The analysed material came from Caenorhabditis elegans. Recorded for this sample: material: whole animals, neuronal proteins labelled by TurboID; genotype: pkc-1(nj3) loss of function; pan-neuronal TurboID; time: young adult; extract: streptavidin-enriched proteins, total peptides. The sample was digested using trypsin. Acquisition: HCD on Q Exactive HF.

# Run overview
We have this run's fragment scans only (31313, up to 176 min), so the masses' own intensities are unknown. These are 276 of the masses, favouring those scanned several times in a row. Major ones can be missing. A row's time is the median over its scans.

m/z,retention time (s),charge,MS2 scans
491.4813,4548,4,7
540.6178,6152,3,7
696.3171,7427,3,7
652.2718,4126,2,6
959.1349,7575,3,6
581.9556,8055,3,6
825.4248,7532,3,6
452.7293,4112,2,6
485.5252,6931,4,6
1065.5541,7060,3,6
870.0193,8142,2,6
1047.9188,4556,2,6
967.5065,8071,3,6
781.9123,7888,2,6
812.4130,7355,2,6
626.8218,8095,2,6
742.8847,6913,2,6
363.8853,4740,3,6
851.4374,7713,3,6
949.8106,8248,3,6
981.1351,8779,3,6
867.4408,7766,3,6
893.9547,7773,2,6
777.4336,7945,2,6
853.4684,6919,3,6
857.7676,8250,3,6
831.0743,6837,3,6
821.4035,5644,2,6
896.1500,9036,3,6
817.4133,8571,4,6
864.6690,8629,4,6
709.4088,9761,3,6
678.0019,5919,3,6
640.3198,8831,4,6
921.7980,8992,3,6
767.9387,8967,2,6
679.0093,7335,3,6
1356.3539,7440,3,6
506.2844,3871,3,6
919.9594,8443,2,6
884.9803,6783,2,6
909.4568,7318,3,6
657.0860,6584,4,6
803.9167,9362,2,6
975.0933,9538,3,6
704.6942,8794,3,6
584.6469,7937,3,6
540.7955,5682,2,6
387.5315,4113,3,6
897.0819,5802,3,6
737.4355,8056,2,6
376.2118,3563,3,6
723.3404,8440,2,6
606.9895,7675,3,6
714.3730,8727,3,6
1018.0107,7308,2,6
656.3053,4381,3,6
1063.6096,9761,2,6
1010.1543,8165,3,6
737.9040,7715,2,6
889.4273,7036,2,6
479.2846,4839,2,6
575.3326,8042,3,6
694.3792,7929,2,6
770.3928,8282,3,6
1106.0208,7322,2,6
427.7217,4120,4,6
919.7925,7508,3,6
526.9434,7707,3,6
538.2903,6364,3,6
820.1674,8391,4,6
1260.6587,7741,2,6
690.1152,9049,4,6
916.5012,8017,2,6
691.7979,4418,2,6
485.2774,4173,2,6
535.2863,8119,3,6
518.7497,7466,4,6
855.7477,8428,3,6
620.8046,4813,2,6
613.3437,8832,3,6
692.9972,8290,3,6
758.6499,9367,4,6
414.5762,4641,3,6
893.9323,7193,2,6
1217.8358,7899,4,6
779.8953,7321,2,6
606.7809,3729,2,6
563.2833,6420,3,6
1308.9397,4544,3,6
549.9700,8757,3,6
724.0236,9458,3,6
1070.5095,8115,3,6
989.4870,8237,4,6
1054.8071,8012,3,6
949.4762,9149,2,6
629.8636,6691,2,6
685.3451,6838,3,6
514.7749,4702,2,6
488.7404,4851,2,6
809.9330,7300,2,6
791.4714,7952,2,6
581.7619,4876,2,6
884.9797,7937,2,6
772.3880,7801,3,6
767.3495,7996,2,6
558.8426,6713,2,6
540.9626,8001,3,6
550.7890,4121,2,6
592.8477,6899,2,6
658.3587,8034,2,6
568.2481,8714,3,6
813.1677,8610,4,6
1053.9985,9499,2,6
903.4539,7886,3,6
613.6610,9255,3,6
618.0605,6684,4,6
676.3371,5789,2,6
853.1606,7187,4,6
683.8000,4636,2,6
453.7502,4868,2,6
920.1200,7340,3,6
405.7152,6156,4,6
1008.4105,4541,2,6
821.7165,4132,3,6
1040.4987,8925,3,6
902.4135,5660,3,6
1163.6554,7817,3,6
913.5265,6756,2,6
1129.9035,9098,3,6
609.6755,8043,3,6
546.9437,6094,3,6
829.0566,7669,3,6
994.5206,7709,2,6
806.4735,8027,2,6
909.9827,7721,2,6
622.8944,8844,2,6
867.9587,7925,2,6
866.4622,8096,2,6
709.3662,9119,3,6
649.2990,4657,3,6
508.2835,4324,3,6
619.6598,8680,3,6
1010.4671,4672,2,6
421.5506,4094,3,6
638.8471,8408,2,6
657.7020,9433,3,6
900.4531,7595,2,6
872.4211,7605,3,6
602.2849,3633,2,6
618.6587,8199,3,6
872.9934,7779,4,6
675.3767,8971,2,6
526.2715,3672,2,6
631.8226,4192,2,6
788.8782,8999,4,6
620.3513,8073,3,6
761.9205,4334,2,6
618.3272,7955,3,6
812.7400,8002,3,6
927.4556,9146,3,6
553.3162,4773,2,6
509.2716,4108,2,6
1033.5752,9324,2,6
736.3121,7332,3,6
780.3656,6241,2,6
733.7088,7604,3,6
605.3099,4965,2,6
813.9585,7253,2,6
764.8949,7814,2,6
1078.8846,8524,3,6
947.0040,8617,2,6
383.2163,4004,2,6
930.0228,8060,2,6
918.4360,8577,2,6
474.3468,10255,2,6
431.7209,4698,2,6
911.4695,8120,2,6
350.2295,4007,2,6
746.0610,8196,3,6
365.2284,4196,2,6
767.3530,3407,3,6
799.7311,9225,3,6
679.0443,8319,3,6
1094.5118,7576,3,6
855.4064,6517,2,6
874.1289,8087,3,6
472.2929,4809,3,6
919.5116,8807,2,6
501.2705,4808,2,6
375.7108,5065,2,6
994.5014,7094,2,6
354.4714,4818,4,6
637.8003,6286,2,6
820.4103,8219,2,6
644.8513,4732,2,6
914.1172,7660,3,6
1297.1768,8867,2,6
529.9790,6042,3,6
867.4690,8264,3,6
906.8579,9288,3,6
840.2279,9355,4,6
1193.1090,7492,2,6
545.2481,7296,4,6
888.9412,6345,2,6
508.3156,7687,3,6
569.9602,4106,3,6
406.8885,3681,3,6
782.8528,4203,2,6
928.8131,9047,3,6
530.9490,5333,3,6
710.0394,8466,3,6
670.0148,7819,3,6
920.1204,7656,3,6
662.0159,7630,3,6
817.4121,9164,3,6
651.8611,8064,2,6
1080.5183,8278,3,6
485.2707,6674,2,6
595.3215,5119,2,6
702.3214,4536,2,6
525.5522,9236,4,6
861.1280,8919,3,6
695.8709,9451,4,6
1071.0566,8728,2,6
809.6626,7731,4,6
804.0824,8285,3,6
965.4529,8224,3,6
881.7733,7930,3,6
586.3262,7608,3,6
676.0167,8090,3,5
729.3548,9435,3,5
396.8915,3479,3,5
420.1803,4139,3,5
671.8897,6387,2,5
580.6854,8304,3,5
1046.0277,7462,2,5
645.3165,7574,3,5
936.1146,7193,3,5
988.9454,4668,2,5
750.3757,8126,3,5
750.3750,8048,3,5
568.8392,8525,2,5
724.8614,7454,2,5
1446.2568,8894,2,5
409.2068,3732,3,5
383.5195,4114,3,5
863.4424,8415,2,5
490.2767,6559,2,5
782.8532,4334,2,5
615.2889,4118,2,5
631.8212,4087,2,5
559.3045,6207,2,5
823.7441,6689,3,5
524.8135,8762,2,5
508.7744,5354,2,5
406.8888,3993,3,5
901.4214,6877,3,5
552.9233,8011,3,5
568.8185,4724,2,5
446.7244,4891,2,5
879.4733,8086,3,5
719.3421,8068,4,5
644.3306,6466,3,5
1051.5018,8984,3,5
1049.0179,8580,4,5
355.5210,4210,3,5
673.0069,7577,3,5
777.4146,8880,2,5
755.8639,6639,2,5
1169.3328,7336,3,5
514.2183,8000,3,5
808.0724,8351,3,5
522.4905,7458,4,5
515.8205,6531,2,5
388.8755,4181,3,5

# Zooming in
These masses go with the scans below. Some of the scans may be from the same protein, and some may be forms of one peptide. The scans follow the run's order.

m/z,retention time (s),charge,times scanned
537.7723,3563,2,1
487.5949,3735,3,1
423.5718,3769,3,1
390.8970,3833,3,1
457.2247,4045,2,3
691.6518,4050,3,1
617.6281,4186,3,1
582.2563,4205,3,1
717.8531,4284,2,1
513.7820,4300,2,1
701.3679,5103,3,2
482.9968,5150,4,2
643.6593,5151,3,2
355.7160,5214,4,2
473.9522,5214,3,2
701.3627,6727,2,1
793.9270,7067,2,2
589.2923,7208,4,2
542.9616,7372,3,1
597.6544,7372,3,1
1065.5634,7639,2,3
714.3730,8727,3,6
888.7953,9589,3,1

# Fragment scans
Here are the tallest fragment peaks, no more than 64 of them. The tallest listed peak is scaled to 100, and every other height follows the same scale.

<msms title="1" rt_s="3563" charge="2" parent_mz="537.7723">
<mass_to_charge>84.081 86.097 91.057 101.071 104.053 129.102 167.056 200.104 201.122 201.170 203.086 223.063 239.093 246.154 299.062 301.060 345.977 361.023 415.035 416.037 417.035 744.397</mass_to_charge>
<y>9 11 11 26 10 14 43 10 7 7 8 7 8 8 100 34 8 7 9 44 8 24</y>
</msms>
Peaks accounted for:
246.154	y2
744.397	y7
203.086	b2
101.071	imm(Q)
104.053	imm(M)
Likeliest peptide: MAQAQEAVAR
Probability: 90%

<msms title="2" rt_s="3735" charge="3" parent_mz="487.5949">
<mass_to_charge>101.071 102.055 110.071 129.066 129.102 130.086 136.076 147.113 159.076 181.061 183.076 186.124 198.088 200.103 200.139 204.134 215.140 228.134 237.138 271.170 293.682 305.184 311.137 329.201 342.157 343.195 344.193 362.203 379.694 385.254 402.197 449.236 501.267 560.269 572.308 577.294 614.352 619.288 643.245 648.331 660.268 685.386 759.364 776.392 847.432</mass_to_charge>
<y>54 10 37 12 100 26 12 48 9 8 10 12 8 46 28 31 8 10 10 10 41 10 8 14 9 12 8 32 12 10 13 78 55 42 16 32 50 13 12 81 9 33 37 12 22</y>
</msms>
Peaks accounted for:
147.113	y1
204.134	y2
305.184	y3
362.203	y4
449.236	y5
577.294	y6
648.331	y7
776.392	y8
847.432	y9
159.076	b2
402.197	b4
501.267	b5
614.352	b6
685.386	b7
343.195	b7(2+)
129.102	y1-H2O
130.086	y1-NH3
186.124	y2-H2O
344.193	y4-H2O
560.269	y6-NH3
759.364	y8-NH3
379.694	y8-H2O(2+)
200.103	int AQ
101.071	imm(Q)
Likeliest peptide: TGKDVIAQAQSGTGK
Probability: 99%

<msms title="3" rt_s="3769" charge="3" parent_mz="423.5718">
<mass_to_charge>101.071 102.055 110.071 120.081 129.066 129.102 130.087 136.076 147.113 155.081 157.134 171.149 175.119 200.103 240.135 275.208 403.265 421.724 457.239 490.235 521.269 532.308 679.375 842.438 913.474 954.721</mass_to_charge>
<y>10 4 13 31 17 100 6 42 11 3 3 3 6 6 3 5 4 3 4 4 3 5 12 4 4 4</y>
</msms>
Peaks accounted for:
147.113	y1
275.208	y2
403.265	y3
532.308	y4
679.375	y5
842.438	y6
421.724	y6(2+)
913.474	y7
457.239	y7(2+)
521.269	y9(2+)
129.102	y1-H2O
130.087	y1-NH3
129.066	int GA
200.103	int GAA
101.071	imm(Q)
102.055	imm(E)
120.081	imm(F)
136.076	imm(Y)
Likeliest peptide: VKGAAYFEQKK
Probability: 99%

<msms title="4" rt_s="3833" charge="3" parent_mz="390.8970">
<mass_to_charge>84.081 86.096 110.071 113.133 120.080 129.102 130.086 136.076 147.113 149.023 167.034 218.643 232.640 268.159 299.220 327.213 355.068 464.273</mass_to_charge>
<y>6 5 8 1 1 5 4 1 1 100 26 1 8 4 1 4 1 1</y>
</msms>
Peaks accounted for:
147.113	y1
327.213	b3
464.273	b4
232.640	b4(2+)
268.159	b5(2+)
129.102	y1-H2O
130.086	y1-NH3
299.220	a3
84.081	imm(K-NH3)
86.096	imm(L/I)
110.071	imm(H)
136.076	imm(Y)
Likeliest peptide: RAVHALYNVK
Probability: 90%

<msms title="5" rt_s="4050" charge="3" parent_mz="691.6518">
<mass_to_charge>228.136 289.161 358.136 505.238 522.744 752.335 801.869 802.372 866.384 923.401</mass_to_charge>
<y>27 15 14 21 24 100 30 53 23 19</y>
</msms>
Peaks accounted for:
289.161	y2
505.238	y4
522.744	y9(2+)
752.335	y13(2+)
801.869	y14(2+)
866.384	y15(2+)
923.401	y16(2+)
228.136	b2
358.136	int NNE
802.372	y14(2+)+i
Likeliest peptide: INNEVAIC[+57.0215]DRPGNDSENR
Probability: 90%

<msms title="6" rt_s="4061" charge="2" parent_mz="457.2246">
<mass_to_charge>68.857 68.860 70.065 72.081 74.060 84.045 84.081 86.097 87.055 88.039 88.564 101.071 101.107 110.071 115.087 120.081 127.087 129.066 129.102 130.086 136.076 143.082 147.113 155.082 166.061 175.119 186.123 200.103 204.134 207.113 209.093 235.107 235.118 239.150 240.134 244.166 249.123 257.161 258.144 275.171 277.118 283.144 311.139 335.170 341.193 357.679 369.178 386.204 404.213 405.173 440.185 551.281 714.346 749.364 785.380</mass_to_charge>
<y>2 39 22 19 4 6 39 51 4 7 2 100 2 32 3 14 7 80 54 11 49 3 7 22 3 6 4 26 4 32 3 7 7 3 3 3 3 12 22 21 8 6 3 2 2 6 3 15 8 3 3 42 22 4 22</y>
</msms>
Peaks accounted for:
147.113	y1
275.171	y2
404.213	y3
551.281	y4
714.346	y5
357.679	y5(2+)
785.380	y6
129.066	b2
200.103	b3
129.102	y1-H2O
130.086	y1-NH3
257.161	y2-H2O
258.144	y2-NH3
386.204	y3-H2O
101.071	a2
115.087	int AA-CO
143.082	int AA
207.113	int AY-CO
235.107	int AY
249.123	int FE-CO
277.118	int FE
283.144	int YF-CO
311.139	int YF
440.185	int YFE
84.045	imm(E-H2O)
84.081	imm(K-NH3)
101.107	imm(K)
120.081	imm(F)
136.076	imm(Y)
Likeliest peptide: GAAYFEQK
Probability: 99%

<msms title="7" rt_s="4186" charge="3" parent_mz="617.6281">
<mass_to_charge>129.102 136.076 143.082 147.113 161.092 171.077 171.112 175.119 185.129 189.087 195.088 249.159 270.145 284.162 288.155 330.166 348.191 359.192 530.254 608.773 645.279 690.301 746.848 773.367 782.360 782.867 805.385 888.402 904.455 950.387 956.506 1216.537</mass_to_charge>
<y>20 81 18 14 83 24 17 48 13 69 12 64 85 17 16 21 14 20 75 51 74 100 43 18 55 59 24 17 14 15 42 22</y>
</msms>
Peaks accounted for: -
Likeliest peptide: none found

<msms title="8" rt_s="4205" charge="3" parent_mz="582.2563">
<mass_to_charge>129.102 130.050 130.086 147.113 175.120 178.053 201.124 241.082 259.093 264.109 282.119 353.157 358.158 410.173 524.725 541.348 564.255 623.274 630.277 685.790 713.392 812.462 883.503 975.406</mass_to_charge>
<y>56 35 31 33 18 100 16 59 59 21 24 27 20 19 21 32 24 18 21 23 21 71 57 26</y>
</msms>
Peaks accounted for:
147.113	y1
975.406	y9
630.277	y11(2+)
130.050	b1
259.093	b2
358.158	b3
623.274	b5
129.102	y1-H2O
130.086	y1-NH3
685.790	y12-NH3(2+)
241.082	b2-H2O
Likeliest peptide: [+42.0106]-SEVQHFGSC[+57.0215]HC[+57.0215]GAVK
Probability: 99%
Likely co-fragmented peptide: SGHAVGDIPGVR [z=2] - y1 175.120, b3 282.119, b4 353.157, y5 541.348, y7 713.392, y8 812.462, y9 883.503

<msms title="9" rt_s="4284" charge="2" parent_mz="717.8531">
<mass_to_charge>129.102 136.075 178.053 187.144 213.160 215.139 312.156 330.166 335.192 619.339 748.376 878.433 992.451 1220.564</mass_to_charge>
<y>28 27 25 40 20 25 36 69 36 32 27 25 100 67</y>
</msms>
Peaks accounted for:
335.192	y3
619.339	y6
748.376	y7
992.451	y9
1220.564	y11
215.139	b2
330.166	b3
129.102	y1-H2O
312.156	b3-H2O
187.144	a2
Likeliest peptide: LTDLDEEGVQSTK
Probability: 99%

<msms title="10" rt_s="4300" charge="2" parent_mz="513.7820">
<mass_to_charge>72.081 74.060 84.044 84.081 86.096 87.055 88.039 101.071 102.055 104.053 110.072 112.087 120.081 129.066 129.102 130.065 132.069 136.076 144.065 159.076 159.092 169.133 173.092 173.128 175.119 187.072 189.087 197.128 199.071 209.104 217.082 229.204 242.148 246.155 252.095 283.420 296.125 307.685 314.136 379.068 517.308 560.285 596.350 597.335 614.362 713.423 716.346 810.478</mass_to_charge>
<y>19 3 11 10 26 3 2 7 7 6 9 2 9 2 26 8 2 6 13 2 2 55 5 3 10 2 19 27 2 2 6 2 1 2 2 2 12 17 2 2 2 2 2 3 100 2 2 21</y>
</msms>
Peaks accounted for:
175.119	y1
517.308	y4
614.362	y5
307.685	y5(2+)
713.423	y6
810.478	y7
217.082	b2
314.136	b3
596.350	y5-H2O
597.335	y5-NH3
199.071	b2-H2O
296.125	b3-H2O
88.039	a1
189.087	a2
169.133	int PV-CO
197.128	int PV
242.148	int QI
72.081	imm(V)
74.060	imm(T)
84.044	imm(Q-NH3)
86.096	imm(L/I)
101.071	imm(Q)
112.087	imm(R-NH3)
Likeliest peptide: DTPVPTQIR
Probability: 99%

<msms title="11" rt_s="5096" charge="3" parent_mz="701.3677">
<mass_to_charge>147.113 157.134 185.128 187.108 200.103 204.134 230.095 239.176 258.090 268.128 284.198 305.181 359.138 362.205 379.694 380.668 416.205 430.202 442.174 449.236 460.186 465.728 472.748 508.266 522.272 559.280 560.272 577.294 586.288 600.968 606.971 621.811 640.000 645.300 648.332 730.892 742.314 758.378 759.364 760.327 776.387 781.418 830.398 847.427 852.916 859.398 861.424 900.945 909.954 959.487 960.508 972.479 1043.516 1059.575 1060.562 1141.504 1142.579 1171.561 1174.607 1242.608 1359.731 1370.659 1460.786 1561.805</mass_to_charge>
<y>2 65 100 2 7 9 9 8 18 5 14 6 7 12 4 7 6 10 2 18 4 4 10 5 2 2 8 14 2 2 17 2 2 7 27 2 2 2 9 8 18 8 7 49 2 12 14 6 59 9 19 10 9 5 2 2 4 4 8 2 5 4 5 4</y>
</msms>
Relative to scan 2, the neutral mass is about 641.32 Da heavier. The peaks in common include that scan's y2, y3, y4, y5, y6, y7, y8 and y9. Shifted by that mass: that scan's b4 to 1043.516 (b10 here), b5 to 1142.579 (b11 here).
Peaks accounted for:
147.113	y1
204.134	y2
305.181	y3
362.205	y4
449.236	y5
577.294	y6
648.332	y7
776.387	y8
847.427	y9
960.508	y10
1059.575	y11
1174.607	y12
1359.731	y14
1460.786	y15
730.892	y15(2+)
1561.805	y16
781.418	y16(2+)
861.424	y17(2+)
909.954	y18(2+)
606.971	y18(3+)
959.487	y19(2+)
185.128	b2
284.198	b3
1043.516	b10
522.272	b10(2+)
1142.579	b11
187.108	y2-NH3
559.280	y6-H2O
560.272	y6-NH3
758.378	y8-H2O
759.364	y8-NH3
379.694	y8-H2O(2+)
830.398	y9-NH3
852.916	y17-NH3(2+)
900.945	y18-H2O(2+)
157.134	a2
200.103	int AQ
230.095	int PC[+57.0215]-CO
258.090	int PC[+57.0215]
359.138	int PC[+57.0215]T
460.186	int PC[+57.0215]TT
645.300	int PC[+57.0215]TTGK
Likeliest peptide: AIVPC[+57.0215]TTGKDVIAQAQSGTGK
Probability: 99%

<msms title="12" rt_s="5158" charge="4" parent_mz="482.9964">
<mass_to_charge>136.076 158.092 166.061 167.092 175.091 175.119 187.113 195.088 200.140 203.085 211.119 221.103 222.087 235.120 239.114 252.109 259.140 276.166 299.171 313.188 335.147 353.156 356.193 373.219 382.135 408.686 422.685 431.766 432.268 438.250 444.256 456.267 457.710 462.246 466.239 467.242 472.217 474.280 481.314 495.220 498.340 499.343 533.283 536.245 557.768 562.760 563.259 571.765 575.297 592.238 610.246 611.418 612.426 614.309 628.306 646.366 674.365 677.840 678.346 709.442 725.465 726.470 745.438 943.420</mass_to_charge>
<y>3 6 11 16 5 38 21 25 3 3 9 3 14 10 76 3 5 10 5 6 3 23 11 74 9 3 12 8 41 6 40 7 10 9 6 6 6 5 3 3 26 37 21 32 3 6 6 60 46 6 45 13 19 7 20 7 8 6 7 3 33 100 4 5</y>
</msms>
Peaks accounted for:
175.119	y1
276.166	y2
373.219	y3
187.113	y3(2+)
444.256	y4
575.297	y5
674.365	y6
495.220	b4
610.246	b5
422.685	b7(2+)
943.420	b8
472.217	b8(2+)
536.245	b9(2+)
571.765	b10(2+)
628.306	b11(2+)
677.840	b12(2+)
158.092	y1-NH3
259.140	y2-NH3
356.193	y3-NH3
592.238	b5-H2O
562.760	b10-H2O(2+)
175.091	int MA-CO
203.085	int MA
235.120	int PH
299.171	int VQA
313.188	int QAL
382.135	int DHE
462.246	int PHVQ
533.283	int PHVQA
646.366	int PHVQAL
563.259	b10-H2O(2+)+i
678.346	b12(2+)+i
Likeliest peptide: IDHEDPHVQALVMAPTR
Probability: 99%

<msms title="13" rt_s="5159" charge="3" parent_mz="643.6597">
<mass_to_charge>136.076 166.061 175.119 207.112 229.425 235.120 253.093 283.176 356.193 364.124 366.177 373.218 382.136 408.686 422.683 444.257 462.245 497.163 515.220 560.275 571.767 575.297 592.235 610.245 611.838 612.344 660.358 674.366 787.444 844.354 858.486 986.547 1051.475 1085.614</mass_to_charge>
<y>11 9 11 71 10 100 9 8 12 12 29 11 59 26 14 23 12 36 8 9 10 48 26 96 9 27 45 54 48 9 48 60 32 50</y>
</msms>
Same neutral mass as scan 12, at another charge and at about the same time. The peaks in common include that scan's b5, b7(2+), b10(2+), y1, y3, y4, y5 and y6.
Peaks accounted for:
175.119	y1
373.218	y3
444.257	y4
575.297	y5
674.366	y6
787.444	y7
858.486	y8
986.547	y9
1085.614	y10
611.838	y11(2+)
366.177	b3
610.245	b5
844.354	b7
422.683	b7(2+)
571.767	b10(2+)
356.193	y3-NH3
592.235	b5-H2O
235.120	int PH
253.093	int DH
364.124	int DHE-H2O
382.136	int DHE
462.245	int PHVQ
497.163	int DHED
Likeliest peptide: IDHEDPHVQALVMAPTR
Probability: 99%

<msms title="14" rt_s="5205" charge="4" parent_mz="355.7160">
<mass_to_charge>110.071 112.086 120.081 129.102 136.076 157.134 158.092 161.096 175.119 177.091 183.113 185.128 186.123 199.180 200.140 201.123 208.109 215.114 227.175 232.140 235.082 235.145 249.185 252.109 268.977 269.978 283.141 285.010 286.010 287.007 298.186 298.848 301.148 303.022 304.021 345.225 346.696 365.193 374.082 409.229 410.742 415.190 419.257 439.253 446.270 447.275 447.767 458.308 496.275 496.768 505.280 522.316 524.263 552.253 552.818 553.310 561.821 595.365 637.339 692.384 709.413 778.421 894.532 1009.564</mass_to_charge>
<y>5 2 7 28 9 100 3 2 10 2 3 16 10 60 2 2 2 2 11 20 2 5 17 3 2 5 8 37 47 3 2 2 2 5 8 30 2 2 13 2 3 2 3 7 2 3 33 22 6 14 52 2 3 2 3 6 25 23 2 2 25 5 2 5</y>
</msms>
Peaks accounted for:
175.119	y1
232.140	y2
345.225	y3
458.308	y4
595.365	y5
298.186	y5(2+)
709.413	y6
419.257	y7(2+)
894.532	y8
447.767	y8(2+)
298.848	y8(3+)
1009.564	y9
505.280	y9(2+)
561.821	y10(2+)
185.128	b2
158.092	y1-NH3
215.114	y2-NH3
692.384	y6-NH3
346.696	y6-NH3(2+)
410.742	y7-NH3(2+)
439.253	y8-NH3(2+)
496.275	y9-H2O(2+)
496.768	y9-NH3(2+)
552.818	y10-H2O(2+)
553.310	y10-NH3(2+)
157.134	a2
186.123	int GK
199.180	int II-CO
227.175	int II
252.109	int NH
301.148	int DGK
365.193	int NHL
110.071	imm(H)
112.086	imm(R-NH3)
Likeliest peptide: AIIIDGKNHLLGR
Probability: 99%

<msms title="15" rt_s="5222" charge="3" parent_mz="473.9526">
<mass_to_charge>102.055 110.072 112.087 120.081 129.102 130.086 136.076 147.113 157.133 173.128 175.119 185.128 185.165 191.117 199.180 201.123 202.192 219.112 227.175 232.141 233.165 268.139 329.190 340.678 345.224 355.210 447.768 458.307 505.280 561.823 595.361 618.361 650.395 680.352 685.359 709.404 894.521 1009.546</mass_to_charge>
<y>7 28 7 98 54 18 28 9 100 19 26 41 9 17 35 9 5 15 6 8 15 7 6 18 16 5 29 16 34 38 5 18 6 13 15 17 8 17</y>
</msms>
The same neutral mass as scan 14, at another charge and at about the same time. The peaks in common include that scan's y4, y5, y6, y8, y8(2+), y9, y9(2+) and y10(2+).
Peaks accounted for:
175.119	y1
232.141	y2
345.224	y3
458.307	y4
595.361	y5
709.404	y6
355.210	y6(2+)
894.521	y8
447.768	y8(2+)
1009.546	y9
505.280	y9(2+)
561.823	y10(2+)
618.361	y11(2+)
185.128	b2
157.133	a2
199.180	int II-CO
227.175	int II
110.072	imm(H)
112.087	imm(R-NH3)
Likeliest peptide: AIIIDGKNHLLGR
Probability: 99%

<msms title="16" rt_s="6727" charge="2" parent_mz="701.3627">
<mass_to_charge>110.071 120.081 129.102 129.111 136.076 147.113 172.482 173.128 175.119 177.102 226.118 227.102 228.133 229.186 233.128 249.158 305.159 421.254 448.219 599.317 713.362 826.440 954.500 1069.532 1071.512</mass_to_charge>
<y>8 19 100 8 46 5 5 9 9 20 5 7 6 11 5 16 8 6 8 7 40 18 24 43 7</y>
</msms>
Peaks accounted for:
175.119	y1
421.254	y3
713.362	y5
826.440	y6
954.500	y7
1069.532	y8
599.317	y9(2+)
448.219	b4
305.159	y2-NH3
177.102	a2
120.081	imm(F)
136.076	imm(Y)
Likeliest peptide: GFKDQIYEVFR
Probability: 99%

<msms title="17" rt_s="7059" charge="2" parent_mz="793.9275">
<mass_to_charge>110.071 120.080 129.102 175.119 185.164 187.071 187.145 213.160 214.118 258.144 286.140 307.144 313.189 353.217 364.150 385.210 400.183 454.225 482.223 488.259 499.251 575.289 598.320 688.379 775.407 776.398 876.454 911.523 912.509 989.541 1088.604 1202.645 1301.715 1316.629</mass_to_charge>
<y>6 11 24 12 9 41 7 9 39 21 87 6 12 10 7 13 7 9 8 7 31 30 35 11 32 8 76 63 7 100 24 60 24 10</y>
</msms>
Peaks accounted for:
175.119	y1
488.259	y4
575.289	y5
688.379	y6
775.407	y7
876.454	y8
989.541	y9
1088.604	y10
1202.645	y11
1301.715	y12
187.071	b2
286.140	b3
385.210	b4
499.251	b5
598.320	b6
482.223	b5-NH3
258.144	a3
185.164	int VI-CO
213.160	int VI
214.118	int VN
313.189	int VVN
Likeliest peptide: DAVVNVITSISNAQR
Probability: 99%

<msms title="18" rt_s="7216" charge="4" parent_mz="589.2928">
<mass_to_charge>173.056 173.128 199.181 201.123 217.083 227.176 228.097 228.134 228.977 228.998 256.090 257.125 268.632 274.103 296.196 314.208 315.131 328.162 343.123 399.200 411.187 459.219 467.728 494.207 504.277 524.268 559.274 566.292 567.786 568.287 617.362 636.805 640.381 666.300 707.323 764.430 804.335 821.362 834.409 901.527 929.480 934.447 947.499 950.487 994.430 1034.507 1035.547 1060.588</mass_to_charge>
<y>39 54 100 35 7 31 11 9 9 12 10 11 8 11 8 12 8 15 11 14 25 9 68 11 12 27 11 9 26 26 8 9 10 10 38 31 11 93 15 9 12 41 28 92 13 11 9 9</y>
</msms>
Peaks accounted for:
328.162	y3
399.200	y4
268.632	y5(2+)
707.323	y7
821.362	y8
411.187	y8(2+)
934.447	y9
467.728	y9(2+)
524.268	y10(2+)
567.786	y11(2+)
173.056	b2
274.103	b3
994.430	b10
804.335	y8-NH3
459.219	y9-NH3(2+)
559.274	y11-NH3(2+)
256.090	b3-H2O
343.123	b4-H2O
173.128	int LS-CO
199.181	int LL-CO
201.123	int LS
217.083	int DT
227.176	int LL
228.134	int IN
296.196	int LLS-H2O
314.208	int LLS
568.287	y11(2+)+i
Likeliest peptide: GDTSGAYRDALLSIINGNHATAH
Probability: 99%

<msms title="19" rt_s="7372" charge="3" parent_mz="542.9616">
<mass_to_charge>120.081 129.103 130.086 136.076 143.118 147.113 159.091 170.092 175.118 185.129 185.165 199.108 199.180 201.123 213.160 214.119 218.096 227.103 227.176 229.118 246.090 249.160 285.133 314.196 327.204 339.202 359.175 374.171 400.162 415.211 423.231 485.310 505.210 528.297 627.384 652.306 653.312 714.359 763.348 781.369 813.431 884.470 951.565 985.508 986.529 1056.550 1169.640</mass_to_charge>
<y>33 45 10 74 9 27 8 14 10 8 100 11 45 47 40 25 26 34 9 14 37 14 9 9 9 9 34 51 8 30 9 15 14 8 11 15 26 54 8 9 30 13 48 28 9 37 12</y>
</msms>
Peaks accounted for:
147.113	y1
415.211	y3
528.297	y4
714.359	y6
813.431	y7
884.470	y8
985.508	y9
1056.550	y10
1169.640	y11
213.160	b2
327.204	b3
129.103	y1-H2O
130.086	y1-NH3
185.165	a2
359.175	int NML
Likeliest peptide: IVNMLATAVGEIHMK
Probability: 99%

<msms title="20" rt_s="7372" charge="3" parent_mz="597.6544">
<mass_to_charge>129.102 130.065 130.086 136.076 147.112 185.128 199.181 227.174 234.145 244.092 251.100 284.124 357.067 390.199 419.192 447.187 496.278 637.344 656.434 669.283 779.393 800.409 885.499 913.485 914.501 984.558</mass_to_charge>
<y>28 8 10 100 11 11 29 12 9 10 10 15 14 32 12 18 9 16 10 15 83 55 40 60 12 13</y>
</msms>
Peaks accounted for:
147.112	y1
234.145	y2
496.278	y4
779.393	y7
390.199	y7(2+)
637.344	b5
800.409	b6
913.485	b7
129.102	y1-H2O
130.086	y1-NH3
885.499	a7
284.124	int PAD
447.187	int PADY
136.076	imm(Y)
Likeliest peptide: RYIFGYLVPADYVSK
Probability: 99%

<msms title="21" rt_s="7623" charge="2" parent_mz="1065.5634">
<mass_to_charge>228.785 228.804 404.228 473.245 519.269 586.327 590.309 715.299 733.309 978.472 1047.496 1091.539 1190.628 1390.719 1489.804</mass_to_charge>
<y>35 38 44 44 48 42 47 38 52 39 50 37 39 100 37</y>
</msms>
Peaks accounted for:
473.245	y4
586.327	y5
978.472	y8
1091.539	y9
1190.628	y10
1390.719	y12
1489.804	y13
Likeliest peptide: GIDVQQVSLVINYDLPSNR
Probability: 90%

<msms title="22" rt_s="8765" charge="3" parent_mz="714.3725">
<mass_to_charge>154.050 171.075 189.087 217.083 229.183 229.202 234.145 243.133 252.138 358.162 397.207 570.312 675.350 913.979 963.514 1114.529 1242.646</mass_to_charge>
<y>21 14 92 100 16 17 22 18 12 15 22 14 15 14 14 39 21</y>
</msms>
Peaks accounted for:
234.145	y2
397.207	y3
1114.529	y9
1242.646	y10
217.083	b2
189.087	a2
243.133	int LE
358.162	int DLE
Likeliest peptide: SEVDLELIKAEFQELYSK
Probability: 90%

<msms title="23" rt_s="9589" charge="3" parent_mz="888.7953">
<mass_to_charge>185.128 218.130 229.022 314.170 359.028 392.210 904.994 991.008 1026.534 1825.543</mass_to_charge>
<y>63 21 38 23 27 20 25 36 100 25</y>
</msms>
Peaks accounted for:
392.210	y4
904.994	y17(2+)
991.008	y19(2+)
1026.534	y20(2+)
185.128	b2
314.170	b3
Likeliest peptide: ALEADIAGDTSGEFRDLLVSLVTGSK
Probability: 60%

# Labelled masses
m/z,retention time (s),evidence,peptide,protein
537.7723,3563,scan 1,MAQAQEAVAR,lin-10
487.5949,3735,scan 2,TGKDVIAQAQSGTGK,inf-1
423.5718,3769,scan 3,VKGAAYFEQKK,rpl-13A
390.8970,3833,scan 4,RAVHALYNVK,rpl-23A.2
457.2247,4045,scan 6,GAAYFEQK,rpl-13A
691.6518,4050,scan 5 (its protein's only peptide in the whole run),INNEVAIC[+57.0215]DRPGNDSENR,gex-2 (rests on one peptide)
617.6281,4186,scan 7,unlabelled,-
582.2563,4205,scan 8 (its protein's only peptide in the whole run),[+42.0106]-SEVQHFGSC[+57.0215]HC[+57.0215]GAVK,CENP-V/GFA domain-containing protein (Q8MNR9) (rests on one peptide)
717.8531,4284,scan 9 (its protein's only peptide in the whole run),LTDLDEEGVQSTK,swsn-1 (rests on one peptide)
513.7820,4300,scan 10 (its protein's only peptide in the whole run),DTPVPTQIR,des-2 (rests on one peptide)
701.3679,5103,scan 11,AIVPC[+57.0215]TTGKDVIAQAQSGTGK,inf-1
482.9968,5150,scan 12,IDHEDPHVQALVMAPTR,inf-1
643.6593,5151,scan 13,IDHEDPHVQALVMAPTR,inf-1
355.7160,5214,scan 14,AIIIDGKNHLLGR,rpl-13A
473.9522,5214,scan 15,AIIIDGKNHLLGR,rpl-13A
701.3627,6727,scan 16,GFKDQIYEVFR,inf-1
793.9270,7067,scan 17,DAVVNVITSISNAQR,nex-1
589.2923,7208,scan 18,GDTSGAYRDALLSIINGNHATAH,nex-1
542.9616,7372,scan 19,IVNMLATAVGEIHMK,lin-10
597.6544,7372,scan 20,RYIFGYLVPADYVSK,asg-2
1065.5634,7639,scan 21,GIDVQQVSLVINYDLPSNR,inf-1
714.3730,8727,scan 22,SEVDLELIKAEFQELYSK,nex-1
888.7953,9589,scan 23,ALEADIAGDTSGEFRDLLVSLVTGSK (uncertain),"nex-1, if the peptide is right"

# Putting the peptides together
- Scans 1 and 19: 2 peptides of Protein lin-10 (lin-10, O17583). These scans cover residues 629-638 and 949-963 of its 982 residues.
- Scans 2, 11, 12, 13, 16 and 21: 5 peptides of Eukaryotic initiation factor 4A (inf-1, P27639). These scans cover residues 59-79, 91-107, 187-197 and 331-349 of its 402 residues.
- Scans 3, 6, 14 and 15: 3 peptides of Large ribosomal subunit protein uL13 (rpl-13A, Q27389). These scans cover residues 7-19 and 162-172 of its 202 residues.
- Scans 17, 18 and 22: 3 peptides of Annexin (nex-1, G5EEA8). These scans cover residues 33-47, 275-292 and 300-322 of its 322 residues. Scan 23 may belong here too.